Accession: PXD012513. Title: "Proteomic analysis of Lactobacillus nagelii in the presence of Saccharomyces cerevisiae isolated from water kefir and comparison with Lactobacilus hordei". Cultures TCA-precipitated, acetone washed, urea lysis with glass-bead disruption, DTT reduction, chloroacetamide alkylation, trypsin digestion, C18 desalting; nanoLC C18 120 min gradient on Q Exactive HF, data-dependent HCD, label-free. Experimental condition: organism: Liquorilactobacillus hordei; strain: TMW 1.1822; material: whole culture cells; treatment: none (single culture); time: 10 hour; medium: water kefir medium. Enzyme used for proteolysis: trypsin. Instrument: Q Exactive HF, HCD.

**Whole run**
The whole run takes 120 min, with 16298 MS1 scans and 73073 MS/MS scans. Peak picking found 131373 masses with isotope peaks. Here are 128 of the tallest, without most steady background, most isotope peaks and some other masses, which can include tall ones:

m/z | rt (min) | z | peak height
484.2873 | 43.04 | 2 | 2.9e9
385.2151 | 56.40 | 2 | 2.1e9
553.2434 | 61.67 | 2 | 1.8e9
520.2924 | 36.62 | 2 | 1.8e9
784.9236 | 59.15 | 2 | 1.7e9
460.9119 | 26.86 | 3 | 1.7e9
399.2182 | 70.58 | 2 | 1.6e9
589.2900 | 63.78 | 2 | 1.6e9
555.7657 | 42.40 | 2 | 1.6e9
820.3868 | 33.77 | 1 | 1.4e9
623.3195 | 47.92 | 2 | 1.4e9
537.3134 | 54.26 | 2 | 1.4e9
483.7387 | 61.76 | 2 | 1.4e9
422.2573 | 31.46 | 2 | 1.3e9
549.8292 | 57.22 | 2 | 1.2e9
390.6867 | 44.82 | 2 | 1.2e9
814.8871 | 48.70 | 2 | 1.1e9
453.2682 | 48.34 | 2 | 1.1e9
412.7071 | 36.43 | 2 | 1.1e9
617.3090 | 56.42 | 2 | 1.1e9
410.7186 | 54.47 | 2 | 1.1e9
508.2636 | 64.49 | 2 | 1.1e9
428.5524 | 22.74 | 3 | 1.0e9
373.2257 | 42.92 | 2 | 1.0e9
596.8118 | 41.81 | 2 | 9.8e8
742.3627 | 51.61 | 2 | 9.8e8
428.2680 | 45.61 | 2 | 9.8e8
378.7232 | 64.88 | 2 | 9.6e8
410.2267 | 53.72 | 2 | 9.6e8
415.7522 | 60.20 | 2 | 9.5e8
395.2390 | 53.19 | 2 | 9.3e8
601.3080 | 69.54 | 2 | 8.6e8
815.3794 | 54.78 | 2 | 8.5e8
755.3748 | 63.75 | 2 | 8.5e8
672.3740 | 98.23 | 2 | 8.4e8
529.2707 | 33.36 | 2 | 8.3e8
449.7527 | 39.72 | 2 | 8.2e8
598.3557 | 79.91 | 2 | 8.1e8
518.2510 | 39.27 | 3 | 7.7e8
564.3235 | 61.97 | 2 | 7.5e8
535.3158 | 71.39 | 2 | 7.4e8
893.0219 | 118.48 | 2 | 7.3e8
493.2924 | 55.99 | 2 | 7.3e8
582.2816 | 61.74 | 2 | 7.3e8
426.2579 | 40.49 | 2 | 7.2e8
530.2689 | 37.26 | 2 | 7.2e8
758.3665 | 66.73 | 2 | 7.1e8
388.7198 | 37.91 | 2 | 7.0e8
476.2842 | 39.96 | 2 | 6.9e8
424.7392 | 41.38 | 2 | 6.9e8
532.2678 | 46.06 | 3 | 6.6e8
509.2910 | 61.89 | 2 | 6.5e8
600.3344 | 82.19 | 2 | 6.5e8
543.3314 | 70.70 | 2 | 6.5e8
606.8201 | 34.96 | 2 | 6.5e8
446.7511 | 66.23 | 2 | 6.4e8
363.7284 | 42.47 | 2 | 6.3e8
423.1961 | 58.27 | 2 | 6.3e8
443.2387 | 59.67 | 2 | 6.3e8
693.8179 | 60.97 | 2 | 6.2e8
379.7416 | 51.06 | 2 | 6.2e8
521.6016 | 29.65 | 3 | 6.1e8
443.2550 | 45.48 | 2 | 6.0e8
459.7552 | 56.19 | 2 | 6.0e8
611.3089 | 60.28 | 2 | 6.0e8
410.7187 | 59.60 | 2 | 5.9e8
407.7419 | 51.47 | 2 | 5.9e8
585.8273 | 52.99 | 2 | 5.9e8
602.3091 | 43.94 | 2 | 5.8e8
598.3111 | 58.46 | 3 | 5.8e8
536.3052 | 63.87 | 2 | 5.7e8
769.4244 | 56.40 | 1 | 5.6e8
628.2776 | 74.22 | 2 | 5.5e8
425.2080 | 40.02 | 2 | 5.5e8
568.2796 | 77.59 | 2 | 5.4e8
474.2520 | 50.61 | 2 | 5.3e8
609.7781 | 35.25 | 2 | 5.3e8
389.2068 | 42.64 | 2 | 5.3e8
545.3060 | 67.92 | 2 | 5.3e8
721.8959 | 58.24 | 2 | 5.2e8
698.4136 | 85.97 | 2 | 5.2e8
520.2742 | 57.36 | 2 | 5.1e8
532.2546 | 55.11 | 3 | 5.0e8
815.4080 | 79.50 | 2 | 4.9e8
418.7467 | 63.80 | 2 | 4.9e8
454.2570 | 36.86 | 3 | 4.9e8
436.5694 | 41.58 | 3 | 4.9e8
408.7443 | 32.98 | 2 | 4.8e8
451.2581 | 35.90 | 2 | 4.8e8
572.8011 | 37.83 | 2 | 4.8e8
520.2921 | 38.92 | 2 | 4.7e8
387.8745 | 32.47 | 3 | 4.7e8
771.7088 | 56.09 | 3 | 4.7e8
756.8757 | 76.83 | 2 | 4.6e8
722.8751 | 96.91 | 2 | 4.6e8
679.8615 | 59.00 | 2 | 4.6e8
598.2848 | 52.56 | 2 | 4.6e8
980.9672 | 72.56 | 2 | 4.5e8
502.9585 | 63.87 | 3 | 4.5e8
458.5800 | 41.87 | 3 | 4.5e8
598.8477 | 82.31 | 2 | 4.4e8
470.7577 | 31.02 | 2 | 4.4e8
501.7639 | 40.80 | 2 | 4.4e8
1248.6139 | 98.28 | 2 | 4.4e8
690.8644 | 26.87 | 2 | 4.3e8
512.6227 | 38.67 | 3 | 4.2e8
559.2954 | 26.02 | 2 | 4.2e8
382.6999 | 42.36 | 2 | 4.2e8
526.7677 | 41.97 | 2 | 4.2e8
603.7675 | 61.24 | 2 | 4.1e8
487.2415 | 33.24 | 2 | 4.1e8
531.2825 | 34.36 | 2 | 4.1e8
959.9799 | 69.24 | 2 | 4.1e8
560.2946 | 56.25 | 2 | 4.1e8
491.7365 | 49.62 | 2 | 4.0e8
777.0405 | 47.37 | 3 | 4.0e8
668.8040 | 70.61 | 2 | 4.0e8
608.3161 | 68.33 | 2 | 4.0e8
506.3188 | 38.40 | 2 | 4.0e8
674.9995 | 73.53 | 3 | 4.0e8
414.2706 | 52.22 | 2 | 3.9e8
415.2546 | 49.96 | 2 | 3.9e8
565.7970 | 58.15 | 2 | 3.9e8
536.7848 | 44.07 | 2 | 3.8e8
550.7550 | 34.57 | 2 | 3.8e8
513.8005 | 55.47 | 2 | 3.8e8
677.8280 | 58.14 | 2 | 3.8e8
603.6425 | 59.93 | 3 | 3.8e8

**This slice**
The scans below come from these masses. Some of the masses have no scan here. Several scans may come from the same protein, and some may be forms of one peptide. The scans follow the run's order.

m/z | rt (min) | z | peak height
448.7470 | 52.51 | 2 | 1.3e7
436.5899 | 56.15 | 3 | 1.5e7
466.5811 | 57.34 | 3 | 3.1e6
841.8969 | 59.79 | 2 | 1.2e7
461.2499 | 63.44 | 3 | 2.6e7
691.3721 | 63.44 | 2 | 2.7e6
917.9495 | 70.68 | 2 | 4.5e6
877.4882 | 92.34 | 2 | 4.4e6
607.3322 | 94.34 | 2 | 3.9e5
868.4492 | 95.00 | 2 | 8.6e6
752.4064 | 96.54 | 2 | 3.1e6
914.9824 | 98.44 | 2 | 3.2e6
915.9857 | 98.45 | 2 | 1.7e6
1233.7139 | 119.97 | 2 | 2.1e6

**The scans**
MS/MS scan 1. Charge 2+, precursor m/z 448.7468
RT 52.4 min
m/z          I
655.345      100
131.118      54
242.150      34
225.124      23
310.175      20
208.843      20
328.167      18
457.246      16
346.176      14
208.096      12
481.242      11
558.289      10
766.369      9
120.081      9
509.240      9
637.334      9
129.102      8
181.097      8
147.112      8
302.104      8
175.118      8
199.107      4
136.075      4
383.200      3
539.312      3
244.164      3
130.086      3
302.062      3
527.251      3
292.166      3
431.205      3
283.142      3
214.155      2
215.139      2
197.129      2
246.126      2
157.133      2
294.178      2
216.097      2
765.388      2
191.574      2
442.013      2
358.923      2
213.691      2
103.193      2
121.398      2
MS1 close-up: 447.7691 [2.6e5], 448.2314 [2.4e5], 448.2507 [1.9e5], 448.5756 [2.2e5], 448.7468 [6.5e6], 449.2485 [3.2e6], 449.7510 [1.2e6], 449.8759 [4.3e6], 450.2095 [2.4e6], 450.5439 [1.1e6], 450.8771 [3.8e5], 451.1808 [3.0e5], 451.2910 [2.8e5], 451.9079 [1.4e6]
Identified fragments: 147.112 (y1); 310.175 (y2); 457.246 (y3); 558.289 (y4); 655.345 (y5); 242.150 (b2); 129.102 (y1-18); 130.086 (y1-17); 292.166 (y2-18); 637.334 (y5-18); 765.388 (y6-18); 766.369 (y6-17); 383.200 (y6-18^2); 225.124 (b2-17); 214.155 (a2); 181.097 (PT-18 internal); 199.107 (PT internal); 328.167 (PTF-18 internal); 346.176 (PTF internal); 509.240 (PTFY internal); 120.081 (F immonium); 136.075 (Y immonium)
Proposed peptide: LQPTFYK
Reliability: high
Protein: Xaa-Pro dipeptidyl-peptidase (pepX, A0A3Q8CS18, Liquorilactobacillus hordei)

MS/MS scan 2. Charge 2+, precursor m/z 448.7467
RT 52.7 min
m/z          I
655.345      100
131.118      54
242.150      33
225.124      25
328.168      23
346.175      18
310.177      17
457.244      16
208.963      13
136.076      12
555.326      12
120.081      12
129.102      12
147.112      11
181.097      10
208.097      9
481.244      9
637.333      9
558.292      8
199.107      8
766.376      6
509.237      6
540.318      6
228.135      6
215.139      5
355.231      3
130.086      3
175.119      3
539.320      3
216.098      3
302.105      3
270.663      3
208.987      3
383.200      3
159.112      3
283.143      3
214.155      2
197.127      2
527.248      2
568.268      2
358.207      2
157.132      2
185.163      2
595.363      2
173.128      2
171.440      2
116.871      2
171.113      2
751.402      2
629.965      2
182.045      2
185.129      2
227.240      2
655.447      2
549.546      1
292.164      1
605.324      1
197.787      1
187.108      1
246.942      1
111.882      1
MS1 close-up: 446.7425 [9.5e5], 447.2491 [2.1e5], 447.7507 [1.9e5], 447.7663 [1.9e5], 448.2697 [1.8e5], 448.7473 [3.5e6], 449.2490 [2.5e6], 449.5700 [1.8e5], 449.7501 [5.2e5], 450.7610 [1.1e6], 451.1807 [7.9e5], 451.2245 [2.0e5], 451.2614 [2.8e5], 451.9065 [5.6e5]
The same precursor as scan 1 and at about the same time. Shared peaks include scan 1's b2, y1, y2, y3, y4 and y5.
Identified fragments: 147.112 (y1); 310.177 (y2); 457.244 (y3); 558.292 (y4); 655.345 (y5); 242.150 (b2); 129.102 (y1-18); 130.086 (y1-17); 292.164 (y2-18); 637.333 (y5-18); 766.376 (y6-17); 383.200 (y6-18^2); 225.124 (b2-17); 214.155 (a2); 171.113 (PT-28 internal); 181.097 (PT-18 internal); 199.107 (PT internal); 346.175 (PTF internal); 509.237 (PTFY internal); 120.081 (F immonium); 136.076 (Y immonium)
Proposed peptide: LQPTFYK
Reliability: high
Protein: Xaa-Pro dipeptidyl-peptidase (pepX, A0A3Q8CS18, Liquorilactobacillus hordei)

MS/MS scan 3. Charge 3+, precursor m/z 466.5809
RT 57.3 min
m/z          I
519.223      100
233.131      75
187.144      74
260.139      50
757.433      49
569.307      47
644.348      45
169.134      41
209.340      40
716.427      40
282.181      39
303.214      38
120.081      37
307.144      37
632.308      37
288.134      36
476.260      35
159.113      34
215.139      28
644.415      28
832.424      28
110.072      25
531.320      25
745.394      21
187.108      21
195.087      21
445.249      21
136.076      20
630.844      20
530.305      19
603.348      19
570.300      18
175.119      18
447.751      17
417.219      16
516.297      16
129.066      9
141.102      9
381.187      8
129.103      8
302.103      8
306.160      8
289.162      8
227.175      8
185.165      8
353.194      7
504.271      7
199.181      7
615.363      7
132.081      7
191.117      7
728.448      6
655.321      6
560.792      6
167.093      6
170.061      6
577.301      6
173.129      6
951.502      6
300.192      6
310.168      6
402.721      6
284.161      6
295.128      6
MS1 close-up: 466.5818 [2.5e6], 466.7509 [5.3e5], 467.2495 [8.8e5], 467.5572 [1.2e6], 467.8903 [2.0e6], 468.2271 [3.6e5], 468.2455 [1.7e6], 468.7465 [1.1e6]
Identified fragments: 175.119 (y1); 289.162 (y2); 417.219 (y3); 530.305 (y4); 644.348 (y5); 757.433 (y6); 447.751 (y7^2); 476.260 (y8^2); 569.307 (y10^2); 560.792 (y10-17^2); 284.161 (b3-64); 233.131 (a2); 445.249 (precursor-64^3); 282.181 (ISV-18 internal); 300.192 (ISV internal); 381.187 (SVGH internal); 110.072 (H immonium)
Proposed peptide: M(ox)ISVGHINLQNR
Reliability: high
Protein: Xaa-Pro dipeptidyl-peptidase (pepX, A0A3Q8CS18, Liquorilactobacillus hordei)

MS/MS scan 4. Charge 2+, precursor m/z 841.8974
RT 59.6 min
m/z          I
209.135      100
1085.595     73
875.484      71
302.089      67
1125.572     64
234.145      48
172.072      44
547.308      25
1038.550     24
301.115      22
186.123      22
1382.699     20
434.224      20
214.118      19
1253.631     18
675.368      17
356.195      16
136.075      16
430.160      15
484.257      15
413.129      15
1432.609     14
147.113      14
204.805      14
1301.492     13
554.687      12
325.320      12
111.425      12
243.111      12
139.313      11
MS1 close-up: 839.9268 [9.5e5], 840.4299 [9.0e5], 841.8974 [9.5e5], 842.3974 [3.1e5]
Identified fragments: 147.113 (y1); 234.145 (y2); 434.224 (y4); 547.308 (y5); 675.368 (y6); 875.484 (y8); 1038.550 (y9); 1125.572 (y10); 1253.631 (y11); 172.072 (b2); 301.115 (b3); 430.160 (b4); 413.129 (b4-17); 136.075 (Y immonium)
Proposed peptide: GNEEQSYSIQLAESK
Reliability: high
Protein: Xaa-Pro dipeptidyl-peptidase (pepX, A0A3Q8CS18, Liquorilactobacillus hordei)

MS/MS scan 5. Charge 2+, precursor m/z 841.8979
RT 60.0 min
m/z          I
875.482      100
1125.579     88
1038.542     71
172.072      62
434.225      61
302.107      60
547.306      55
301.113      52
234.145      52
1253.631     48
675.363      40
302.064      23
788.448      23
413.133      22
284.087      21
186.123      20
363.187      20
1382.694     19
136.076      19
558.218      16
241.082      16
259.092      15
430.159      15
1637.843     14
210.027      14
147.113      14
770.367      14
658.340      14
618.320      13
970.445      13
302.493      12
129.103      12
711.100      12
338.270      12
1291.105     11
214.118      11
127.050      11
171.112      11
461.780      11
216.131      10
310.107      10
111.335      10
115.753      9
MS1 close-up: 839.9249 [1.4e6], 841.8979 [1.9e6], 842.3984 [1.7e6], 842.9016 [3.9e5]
The same precursor as scan 4 and at about the same time. The peaks in common include scan 4's y2, y4, y5, y6, y8, y9, y10 and y11.
Identified fragments: 147.113 (y1); 234.145 (y2); 363.187 (y3); 434.225 (y4); 547.306 (y5); 675.363 (y6); 788.448 (y7); 875.482 (y8); 1038.542 (y9); 1125.579 (y10); 1253.631 (y11); 1382.694 (y12); 172.072 (b2); 301.113 (b3); 430.159 (b4); 558.218 (b5); 129.103 (y1-18); 216.131 (y2-18); 658.340 (y6-17); 618.320 (y11-18^2); 284.087 (b3-17); 413.133 (b4-17); 241.082 (EE-18 internal); 259.092 (EE internal); 136.076 (Y immonium)
Proposed peptide: GNEEQSYSIQLAESK
Reliability: high
Protein: Xaa-Pro dipeptidyl-peptidase (pepX, A0A3Q8CS18, Liquorilactobacillus hordei)

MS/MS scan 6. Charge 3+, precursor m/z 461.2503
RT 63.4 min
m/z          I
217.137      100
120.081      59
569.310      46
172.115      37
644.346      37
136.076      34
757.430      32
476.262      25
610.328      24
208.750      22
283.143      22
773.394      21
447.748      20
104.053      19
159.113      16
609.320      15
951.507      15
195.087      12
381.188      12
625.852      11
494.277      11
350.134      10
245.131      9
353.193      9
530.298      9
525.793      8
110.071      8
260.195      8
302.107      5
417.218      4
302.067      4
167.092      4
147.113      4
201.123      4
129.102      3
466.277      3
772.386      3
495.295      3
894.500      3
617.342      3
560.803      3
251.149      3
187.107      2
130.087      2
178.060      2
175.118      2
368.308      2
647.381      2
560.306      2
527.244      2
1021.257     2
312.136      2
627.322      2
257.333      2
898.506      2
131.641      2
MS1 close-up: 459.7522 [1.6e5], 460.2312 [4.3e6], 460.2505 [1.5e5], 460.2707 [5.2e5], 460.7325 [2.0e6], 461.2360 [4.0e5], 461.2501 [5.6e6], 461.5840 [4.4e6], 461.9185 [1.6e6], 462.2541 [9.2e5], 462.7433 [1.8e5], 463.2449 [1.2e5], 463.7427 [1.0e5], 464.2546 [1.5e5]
Relative to scan 3, this peptide measures about 15.99 Da lighter. Shared peaks include that scan's y1, y3, y4, y5, y6, y7^2, y8^2 and y10^2.
Identified fragments: 175.118 (y1); 417.218 (y3); 530.298 (y4); 644.346 (y5); 757.430 (y6); 894.500 (y7); 447.748 (y7^2); 951.507 (y8); 476.262 (y8^2); 525.793 (y9^2); 569.310 (y10^2); 625.852 (y11^2); 245.131 (b2); 627.322 (y5-17); 560.306 (y10-18^2); 560.803 (y10-17^2); 617.342 (y11-17^2); 217.137 (a2); 159.113 (SV-28 internal); 167.092 (GH-28 internal); 187.107 (SV internal); 195.087 (GH internal); 201.123 (IS internal); 251.149 (HI internal); 381.188 (SVGH internal); 104.053 (M immonium); 110.071 (H immonium)
Proposed peptide: MISVGHINLQNR
Reliability: high
Protein: Xaa-Pro dipeptidyl-peptidase (pepX, A0A3Q8CS18, Liquorilactobacillus hordei)

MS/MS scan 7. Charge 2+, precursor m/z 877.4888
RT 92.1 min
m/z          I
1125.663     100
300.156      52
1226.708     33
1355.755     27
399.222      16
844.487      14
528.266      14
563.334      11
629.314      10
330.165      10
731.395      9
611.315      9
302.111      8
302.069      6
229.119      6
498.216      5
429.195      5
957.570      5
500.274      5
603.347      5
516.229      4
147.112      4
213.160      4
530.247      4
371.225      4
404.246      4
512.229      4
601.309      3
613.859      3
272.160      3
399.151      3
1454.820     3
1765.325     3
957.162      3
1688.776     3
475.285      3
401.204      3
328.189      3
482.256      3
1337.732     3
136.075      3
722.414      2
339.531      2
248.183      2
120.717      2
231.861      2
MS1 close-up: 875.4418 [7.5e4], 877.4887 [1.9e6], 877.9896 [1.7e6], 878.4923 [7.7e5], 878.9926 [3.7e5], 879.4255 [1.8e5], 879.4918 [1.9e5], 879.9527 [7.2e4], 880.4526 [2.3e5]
Identified fragments: 147.112 (y1); 404.246 (y4); 475.285 (y5); 603.347 (y6); 731.395 (y7); 844.487 (y8); 957.570 (y9); 1125.663 (y11); 563.334 (y11^2); 1226.708 (y12); 613.859 (y12^2); 1355.755 (y13); 1454.820 (y14); 300.156 (b3); 399.222 (b4); 528.266 (b5); 629.314 (b6); 1337.732 (y13-18); 272.160 (a3); 500.274 (a5); 213.160 (IV internal); 229.119 (DI internal); 328.189 (DIV internal); 330.165 (VET internal)
Proposed peptide: ADIVETPAIIQQASGLK
Reliability: high
Protein: Hydrolase (BSQ49_07140, A0A3Q8CT07, Liquorilactobacillus hordei)

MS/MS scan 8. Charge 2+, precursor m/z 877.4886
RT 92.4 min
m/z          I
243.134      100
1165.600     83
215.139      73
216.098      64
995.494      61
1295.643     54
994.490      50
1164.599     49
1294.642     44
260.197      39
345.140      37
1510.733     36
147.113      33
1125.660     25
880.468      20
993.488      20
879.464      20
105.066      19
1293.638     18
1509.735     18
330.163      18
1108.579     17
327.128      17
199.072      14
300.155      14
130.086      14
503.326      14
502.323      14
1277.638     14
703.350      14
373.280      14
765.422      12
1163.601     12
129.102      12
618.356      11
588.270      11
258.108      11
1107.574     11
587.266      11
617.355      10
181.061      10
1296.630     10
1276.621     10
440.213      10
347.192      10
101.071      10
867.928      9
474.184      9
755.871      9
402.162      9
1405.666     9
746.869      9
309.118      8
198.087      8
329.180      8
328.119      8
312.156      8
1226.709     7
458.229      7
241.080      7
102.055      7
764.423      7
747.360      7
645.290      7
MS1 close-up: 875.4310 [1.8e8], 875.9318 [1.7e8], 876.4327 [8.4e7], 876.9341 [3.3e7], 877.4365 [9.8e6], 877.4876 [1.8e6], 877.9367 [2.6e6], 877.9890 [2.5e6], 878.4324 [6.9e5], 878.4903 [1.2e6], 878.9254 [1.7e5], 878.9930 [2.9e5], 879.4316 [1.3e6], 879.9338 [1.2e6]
Same precursor as scan 7 and at about the same time. Shared peaks include that scan's b3, y1, y11 and y12.
Identified fragments: 147.113 (y1); 260.197 (y2); 1125.660 (y11); 1226.709 (y12); 300.155 (b3); 129.102 (y1-18); 130.086 (y1-17); 101.071 (Q immonium); 102.055 (E immonium)
Proposed peptide: ADIVETPAIIQQASGLK
Reliability: fairly high
Protein: Hydrolase (BSQ49_07140, A0A3Q8CT07, Liquorilactobacillus hordei)

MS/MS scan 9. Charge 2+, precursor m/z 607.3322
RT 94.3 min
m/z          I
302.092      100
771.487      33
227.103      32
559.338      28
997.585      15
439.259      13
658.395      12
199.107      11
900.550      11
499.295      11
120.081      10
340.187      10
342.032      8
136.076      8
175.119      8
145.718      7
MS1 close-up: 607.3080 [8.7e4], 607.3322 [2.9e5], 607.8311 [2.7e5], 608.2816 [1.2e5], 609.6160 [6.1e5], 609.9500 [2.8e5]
Identified fragments: 175.119 (y1); 559.338 (y4); 771.487 (y6); 997.585 (y8); 499.295 (y8^2); 340.187 (PEL internal); 439.259 (PELV internal)
Proposed peptide: DTPELVVWVR
Reliability: high
Protein: Hydrolase (BSQ49_07140, A0A3Q8CT07, Liquorilactobacillus hordei)

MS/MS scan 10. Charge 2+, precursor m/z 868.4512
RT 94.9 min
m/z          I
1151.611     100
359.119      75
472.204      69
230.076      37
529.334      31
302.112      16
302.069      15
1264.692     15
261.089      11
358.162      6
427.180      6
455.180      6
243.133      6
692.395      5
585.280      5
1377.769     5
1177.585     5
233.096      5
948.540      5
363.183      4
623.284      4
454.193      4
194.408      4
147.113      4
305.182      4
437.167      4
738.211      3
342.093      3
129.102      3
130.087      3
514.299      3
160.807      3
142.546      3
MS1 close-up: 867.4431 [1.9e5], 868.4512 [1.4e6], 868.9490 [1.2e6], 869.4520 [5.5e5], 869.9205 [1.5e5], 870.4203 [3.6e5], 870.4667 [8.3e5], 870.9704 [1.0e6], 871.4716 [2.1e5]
Identified fragments: 147.113 (y1); 529.334 (y5); 692.395 (y6); 1151.611 (y10); 1264.692 (y11); 1377.769 (y12); 230.076 (b2); 359.119 (b3); 472.204 (b4); 585.280 (b5); 129.102 (y1-18); 130.087 (y1-17); 342.093 (b3-17); 454.193 (b4-18); 455.180 (b4-17); 243.133 (EL internal); 358.162 (DEL internal); 623.284 (PNTFY internal)
Proposed peptide: NDELLPNTFYPVSVK
Reliability: high
Protein: Xaa-Pro dipeptidyl-peptidase (pepX, A0A3Q8CS18, Liquorilactobacillus hordei)

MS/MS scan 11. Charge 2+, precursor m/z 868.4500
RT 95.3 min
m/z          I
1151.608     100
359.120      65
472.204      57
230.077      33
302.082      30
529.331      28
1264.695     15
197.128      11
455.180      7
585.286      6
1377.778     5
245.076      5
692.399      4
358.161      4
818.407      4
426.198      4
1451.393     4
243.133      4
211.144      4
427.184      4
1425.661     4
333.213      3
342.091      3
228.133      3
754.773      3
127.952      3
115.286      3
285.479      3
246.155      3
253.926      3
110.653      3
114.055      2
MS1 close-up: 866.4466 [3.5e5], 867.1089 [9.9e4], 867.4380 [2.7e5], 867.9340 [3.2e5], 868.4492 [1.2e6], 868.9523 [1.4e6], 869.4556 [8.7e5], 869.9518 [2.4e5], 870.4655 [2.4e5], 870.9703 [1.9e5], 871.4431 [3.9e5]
The same precursor as scan 10 and at about the same time. Shared peaks include that scan's b3, b4, b5, y5, y6, y10, y11 and y12.
Identified fragments: 333.213 (y3); 529.331 (y5); 692.399 (y6); 1151.608 (y10); 1264.695 (y11); 1377.778 (y12); 230.077 (b2); 359.120 (b3); 472.204 (b4); 585.286 (b5); 342.091 (b3-17); 455.180 (b4-17); 197.128 (PV internal); 211.144 (LP internal); 243.133 (EL internal); 245.076 (DE internal); 358.161 (DEL internal)
Proposed peptide: NDELLPNTFYPVSVK
Reliability: high
Protein: Xaa-Pro dipeptidyl-peptidase (pepX, A0A3Q8CS18, Liquorilactobacillus hordei)

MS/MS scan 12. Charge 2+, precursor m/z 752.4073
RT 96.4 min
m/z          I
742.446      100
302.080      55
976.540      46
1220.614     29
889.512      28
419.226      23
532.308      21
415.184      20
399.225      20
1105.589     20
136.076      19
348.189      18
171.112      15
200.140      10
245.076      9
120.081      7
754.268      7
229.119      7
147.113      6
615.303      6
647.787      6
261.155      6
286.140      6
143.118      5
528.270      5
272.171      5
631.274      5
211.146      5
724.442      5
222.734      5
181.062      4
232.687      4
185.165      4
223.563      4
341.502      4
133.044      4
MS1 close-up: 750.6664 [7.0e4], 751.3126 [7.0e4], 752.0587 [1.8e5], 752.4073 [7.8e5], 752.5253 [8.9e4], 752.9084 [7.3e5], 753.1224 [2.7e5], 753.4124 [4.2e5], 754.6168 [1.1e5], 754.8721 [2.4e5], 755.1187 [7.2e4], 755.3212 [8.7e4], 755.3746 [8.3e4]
Identified fragments: 147.113 (y1); 261.155 (y3); 348.189 (y4); 419.226 (y5); 532.308 (y6); 742.446 (y8); 889.512 (y9); 976.540 (y10); 1105.589 (y11); 1220.614 (y12); 171.112 (b2); 399.225 (b4); 528.270 (b5); 615.303 (b6); 724.442 (y8-18); 143.118 (a2); 211.146 (PI internal); 229.119 (LD internal); 245.076 (DE internal); 286.140 (GLD internal); 415.184 (GLDE internal); 120.081 (F immonium)
Proposed peptide: LGLDESFPIIASGGK
Reliability: high
Protein: Hydrolase (BSQ49_07140, A0A3Q8CT07, Liquorilactobacillus hordei)

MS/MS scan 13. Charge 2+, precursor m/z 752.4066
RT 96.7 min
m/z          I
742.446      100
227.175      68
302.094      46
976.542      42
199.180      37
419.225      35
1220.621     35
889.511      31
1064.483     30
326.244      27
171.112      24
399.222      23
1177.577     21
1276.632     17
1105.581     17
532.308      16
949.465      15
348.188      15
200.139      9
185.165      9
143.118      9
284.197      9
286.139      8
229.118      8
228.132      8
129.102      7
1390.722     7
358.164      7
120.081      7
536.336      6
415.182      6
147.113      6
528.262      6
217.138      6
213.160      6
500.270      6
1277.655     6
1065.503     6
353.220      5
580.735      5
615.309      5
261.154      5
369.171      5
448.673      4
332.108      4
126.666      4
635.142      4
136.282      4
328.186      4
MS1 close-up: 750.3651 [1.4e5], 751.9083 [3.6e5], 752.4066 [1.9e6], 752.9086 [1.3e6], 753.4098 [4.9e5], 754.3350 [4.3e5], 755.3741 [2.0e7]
Same precursor as scan 12 and at about the same time. Recurring here: that scan's y4, y5, y6, y8, y9, y10, y11 and y12.
Identified fragments: 147.113 (y1); 261.154 (y3); 348.188 (y4); 419.225 (y5); 532.308 (y6); 742.446 (y8); 889.511 (y9); 976.542 (y10); 1105.581 (y11); 1220.621 (y12); 1390.722 (y14); 171.112 (b2); 284.197 (b3); 399.222 (b4); 528.262 (b5); 129.102 (y1-18); 143.118 (a2); 500.270 (a5); 199.180 (II-28 internal); 227.175 (II internal); 229.118 (LD internal); 286.139 (GLD internal); 332.108 (DES internal); 415.182 (GLDE internal); 120.081 (F immonium)
Proposed peptide: LGLDESFPIIASGGK
Reliability: high
Protein: Hydrolase (BSQ49_07140, A0A3Q8CT07, Liquorilactobacillus hordei)

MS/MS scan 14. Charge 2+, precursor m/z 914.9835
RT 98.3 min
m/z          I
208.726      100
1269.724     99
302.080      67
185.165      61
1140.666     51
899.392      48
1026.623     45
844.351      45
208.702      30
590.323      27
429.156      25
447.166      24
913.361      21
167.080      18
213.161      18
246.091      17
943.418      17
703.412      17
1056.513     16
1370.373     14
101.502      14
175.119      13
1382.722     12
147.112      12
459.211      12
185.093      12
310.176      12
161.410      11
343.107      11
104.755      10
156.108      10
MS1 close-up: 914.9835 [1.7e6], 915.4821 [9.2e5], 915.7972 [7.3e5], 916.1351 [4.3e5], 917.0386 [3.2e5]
Identified fragments: 175.119 (y1); 590.323 (y5); 703.412 (y6); 1026.623 (y9); 1140.666 (y10); 1269.724 (y11); 246.091 (b2); 447.166 (b4); 343.107 (b3-17); 429.156 (b4-18); 899.392 (b8-17)
Proposed peptide: MNNSIENIPILSSQLR
Reliability: high
Protein: Hydrolase (BSQ49_07140, A0A3Q8CT07, Liquorilactobacillus hordei)

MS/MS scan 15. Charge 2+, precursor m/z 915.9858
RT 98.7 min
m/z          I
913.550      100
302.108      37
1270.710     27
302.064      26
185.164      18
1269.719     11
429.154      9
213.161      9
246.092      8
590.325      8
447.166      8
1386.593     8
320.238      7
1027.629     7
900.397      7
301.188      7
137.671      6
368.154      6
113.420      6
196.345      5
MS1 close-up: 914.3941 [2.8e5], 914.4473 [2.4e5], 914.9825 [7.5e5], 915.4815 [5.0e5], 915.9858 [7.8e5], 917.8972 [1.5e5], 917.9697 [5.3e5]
Identified fragments: 590.325 (y5); 913.550 (y8); 1269.719 (y11); 246.092 (b2); 447.166 (b4); 429.154 (b4-18)
Proposed peptide: MNNSIENIPILSSQLR selected as M+2
Reliability: fairly high
Protein: Hydrolase (BSQ49_07140, A0A3Q8CT07, Liquorilactobacillus hordei)

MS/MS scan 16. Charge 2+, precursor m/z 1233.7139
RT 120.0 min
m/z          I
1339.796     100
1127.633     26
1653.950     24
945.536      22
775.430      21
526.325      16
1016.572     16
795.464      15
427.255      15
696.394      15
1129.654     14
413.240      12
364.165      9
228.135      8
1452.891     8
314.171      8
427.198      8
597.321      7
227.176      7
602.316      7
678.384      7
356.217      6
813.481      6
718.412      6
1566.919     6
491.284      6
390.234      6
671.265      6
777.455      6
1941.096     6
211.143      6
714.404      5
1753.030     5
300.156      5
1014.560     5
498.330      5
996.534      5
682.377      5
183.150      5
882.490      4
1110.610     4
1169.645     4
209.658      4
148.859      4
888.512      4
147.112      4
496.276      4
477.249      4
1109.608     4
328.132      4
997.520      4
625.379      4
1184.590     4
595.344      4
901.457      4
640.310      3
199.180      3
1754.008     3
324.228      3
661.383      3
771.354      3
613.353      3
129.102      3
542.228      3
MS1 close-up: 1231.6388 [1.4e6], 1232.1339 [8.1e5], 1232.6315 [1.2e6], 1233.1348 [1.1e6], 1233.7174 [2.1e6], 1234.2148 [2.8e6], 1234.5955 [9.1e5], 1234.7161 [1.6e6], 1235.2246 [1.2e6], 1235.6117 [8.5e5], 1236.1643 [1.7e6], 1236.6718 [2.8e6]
Identified fragments: 147.112 (y1); 390.234 (y4); 491.284 (y5); 661.383 (y7); 718.412 (y8); 775.430 (y9); 888.512 (y10); 945.536 (y11); 1016.572 (y12); 1129.654 (y13); 1339.796 (y15); 1452.891 (y16); 1566.919 (y17); 1653.950 (y18); 1753.030 (y19); 1941.096 (y21); 227.176 (b2); 356.217 (b3); 427.255 (b4); 526.325 (b5); 613.353 (b6); 714.404 (b7); 813.481 (b8); 1014.560 (b10); 1127.633 (b11); 129.102 (y1-18); 595.344 (b6-18); 696.394 (b7-18); 795.464 (b8-18); 882.490 (b9-18); 996.534 (b10-18); 997.520 (b10-17); 1109.608 (b11-18); 1110.610 (b11-17); 199.180 (a2); 498.330 (a5); 183.150 (IP-28 internal); 211.143 (IP internal); 228.135 (NI internal); 300.156 (EAV internal); 314.171 (LEA internal); 324.228 (IPI internal); 413.240 (LEAV internal)
Proposed peptide: ILEAVSTVSNIPILAGIGGGLTSGVK
Reliability: high
Protein: Hydrolase (BSQ49_07140, A0A3Q8CT07, Liquorilactobacillus hordei)

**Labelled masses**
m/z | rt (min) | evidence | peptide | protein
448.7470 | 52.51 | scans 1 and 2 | LQPTFYK | pepX
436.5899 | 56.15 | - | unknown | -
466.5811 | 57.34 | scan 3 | M(ox)ISVGHINLQNR | pepX
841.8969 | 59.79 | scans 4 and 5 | GNEEQSYSIQLAESK | pepX
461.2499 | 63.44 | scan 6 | MISVGHINLQNR | pepX
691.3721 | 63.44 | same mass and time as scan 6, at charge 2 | MISVGHINLQNR | pepX
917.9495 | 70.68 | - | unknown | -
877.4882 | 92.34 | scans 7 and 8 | ADIVETPAIIQQASGLK | Hydrolase (A0A3Q8CT07)
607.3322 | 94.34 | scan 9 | DTPELVVWVR | Hydrolase (A0A3Q8CT07)
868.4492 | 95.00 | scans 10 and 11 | NDELLPNTFYPVSVK | pepX
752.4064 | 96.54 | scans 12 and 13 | LGLDESFPIIASGGK | Hydrolase (A0A3Q8CT07)
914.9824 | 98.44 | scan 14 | MNNSIENIPILSSQLR | Hydrolase (A0A3Q8CT07)
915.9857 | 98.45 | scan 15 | MNNSIENIPILSSQLR selected as M+2 | Hydrolase (A0A3Q8CT07)
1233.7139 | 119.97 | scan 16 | ILEAVSTVSNIPILAGIGGGLTSGVK | Hydrolase (A0A3Q8CT07)

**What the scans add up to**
- Scans 1, 2, 3, 4, 5, 6, 10 and 11: 4 peptides of Xaa-Pro dipeptidyl-peptidase (pepX, A0A3Q8CS18, Liquorilactobacillus hordei). These scans cover residues 723-734, 740-761 and 783-797 of its 810 residues.
- Scans 7, 8, 9, 12, 13, 14, 15 and 16: 5 peptides of Hydrolase (BSQ49_07140, A0A3Q8CT07, Liquorilactobacillus hordei). These scans cover residues 1-33, 71-96, 163-172 and 178-192 of its 231 residues.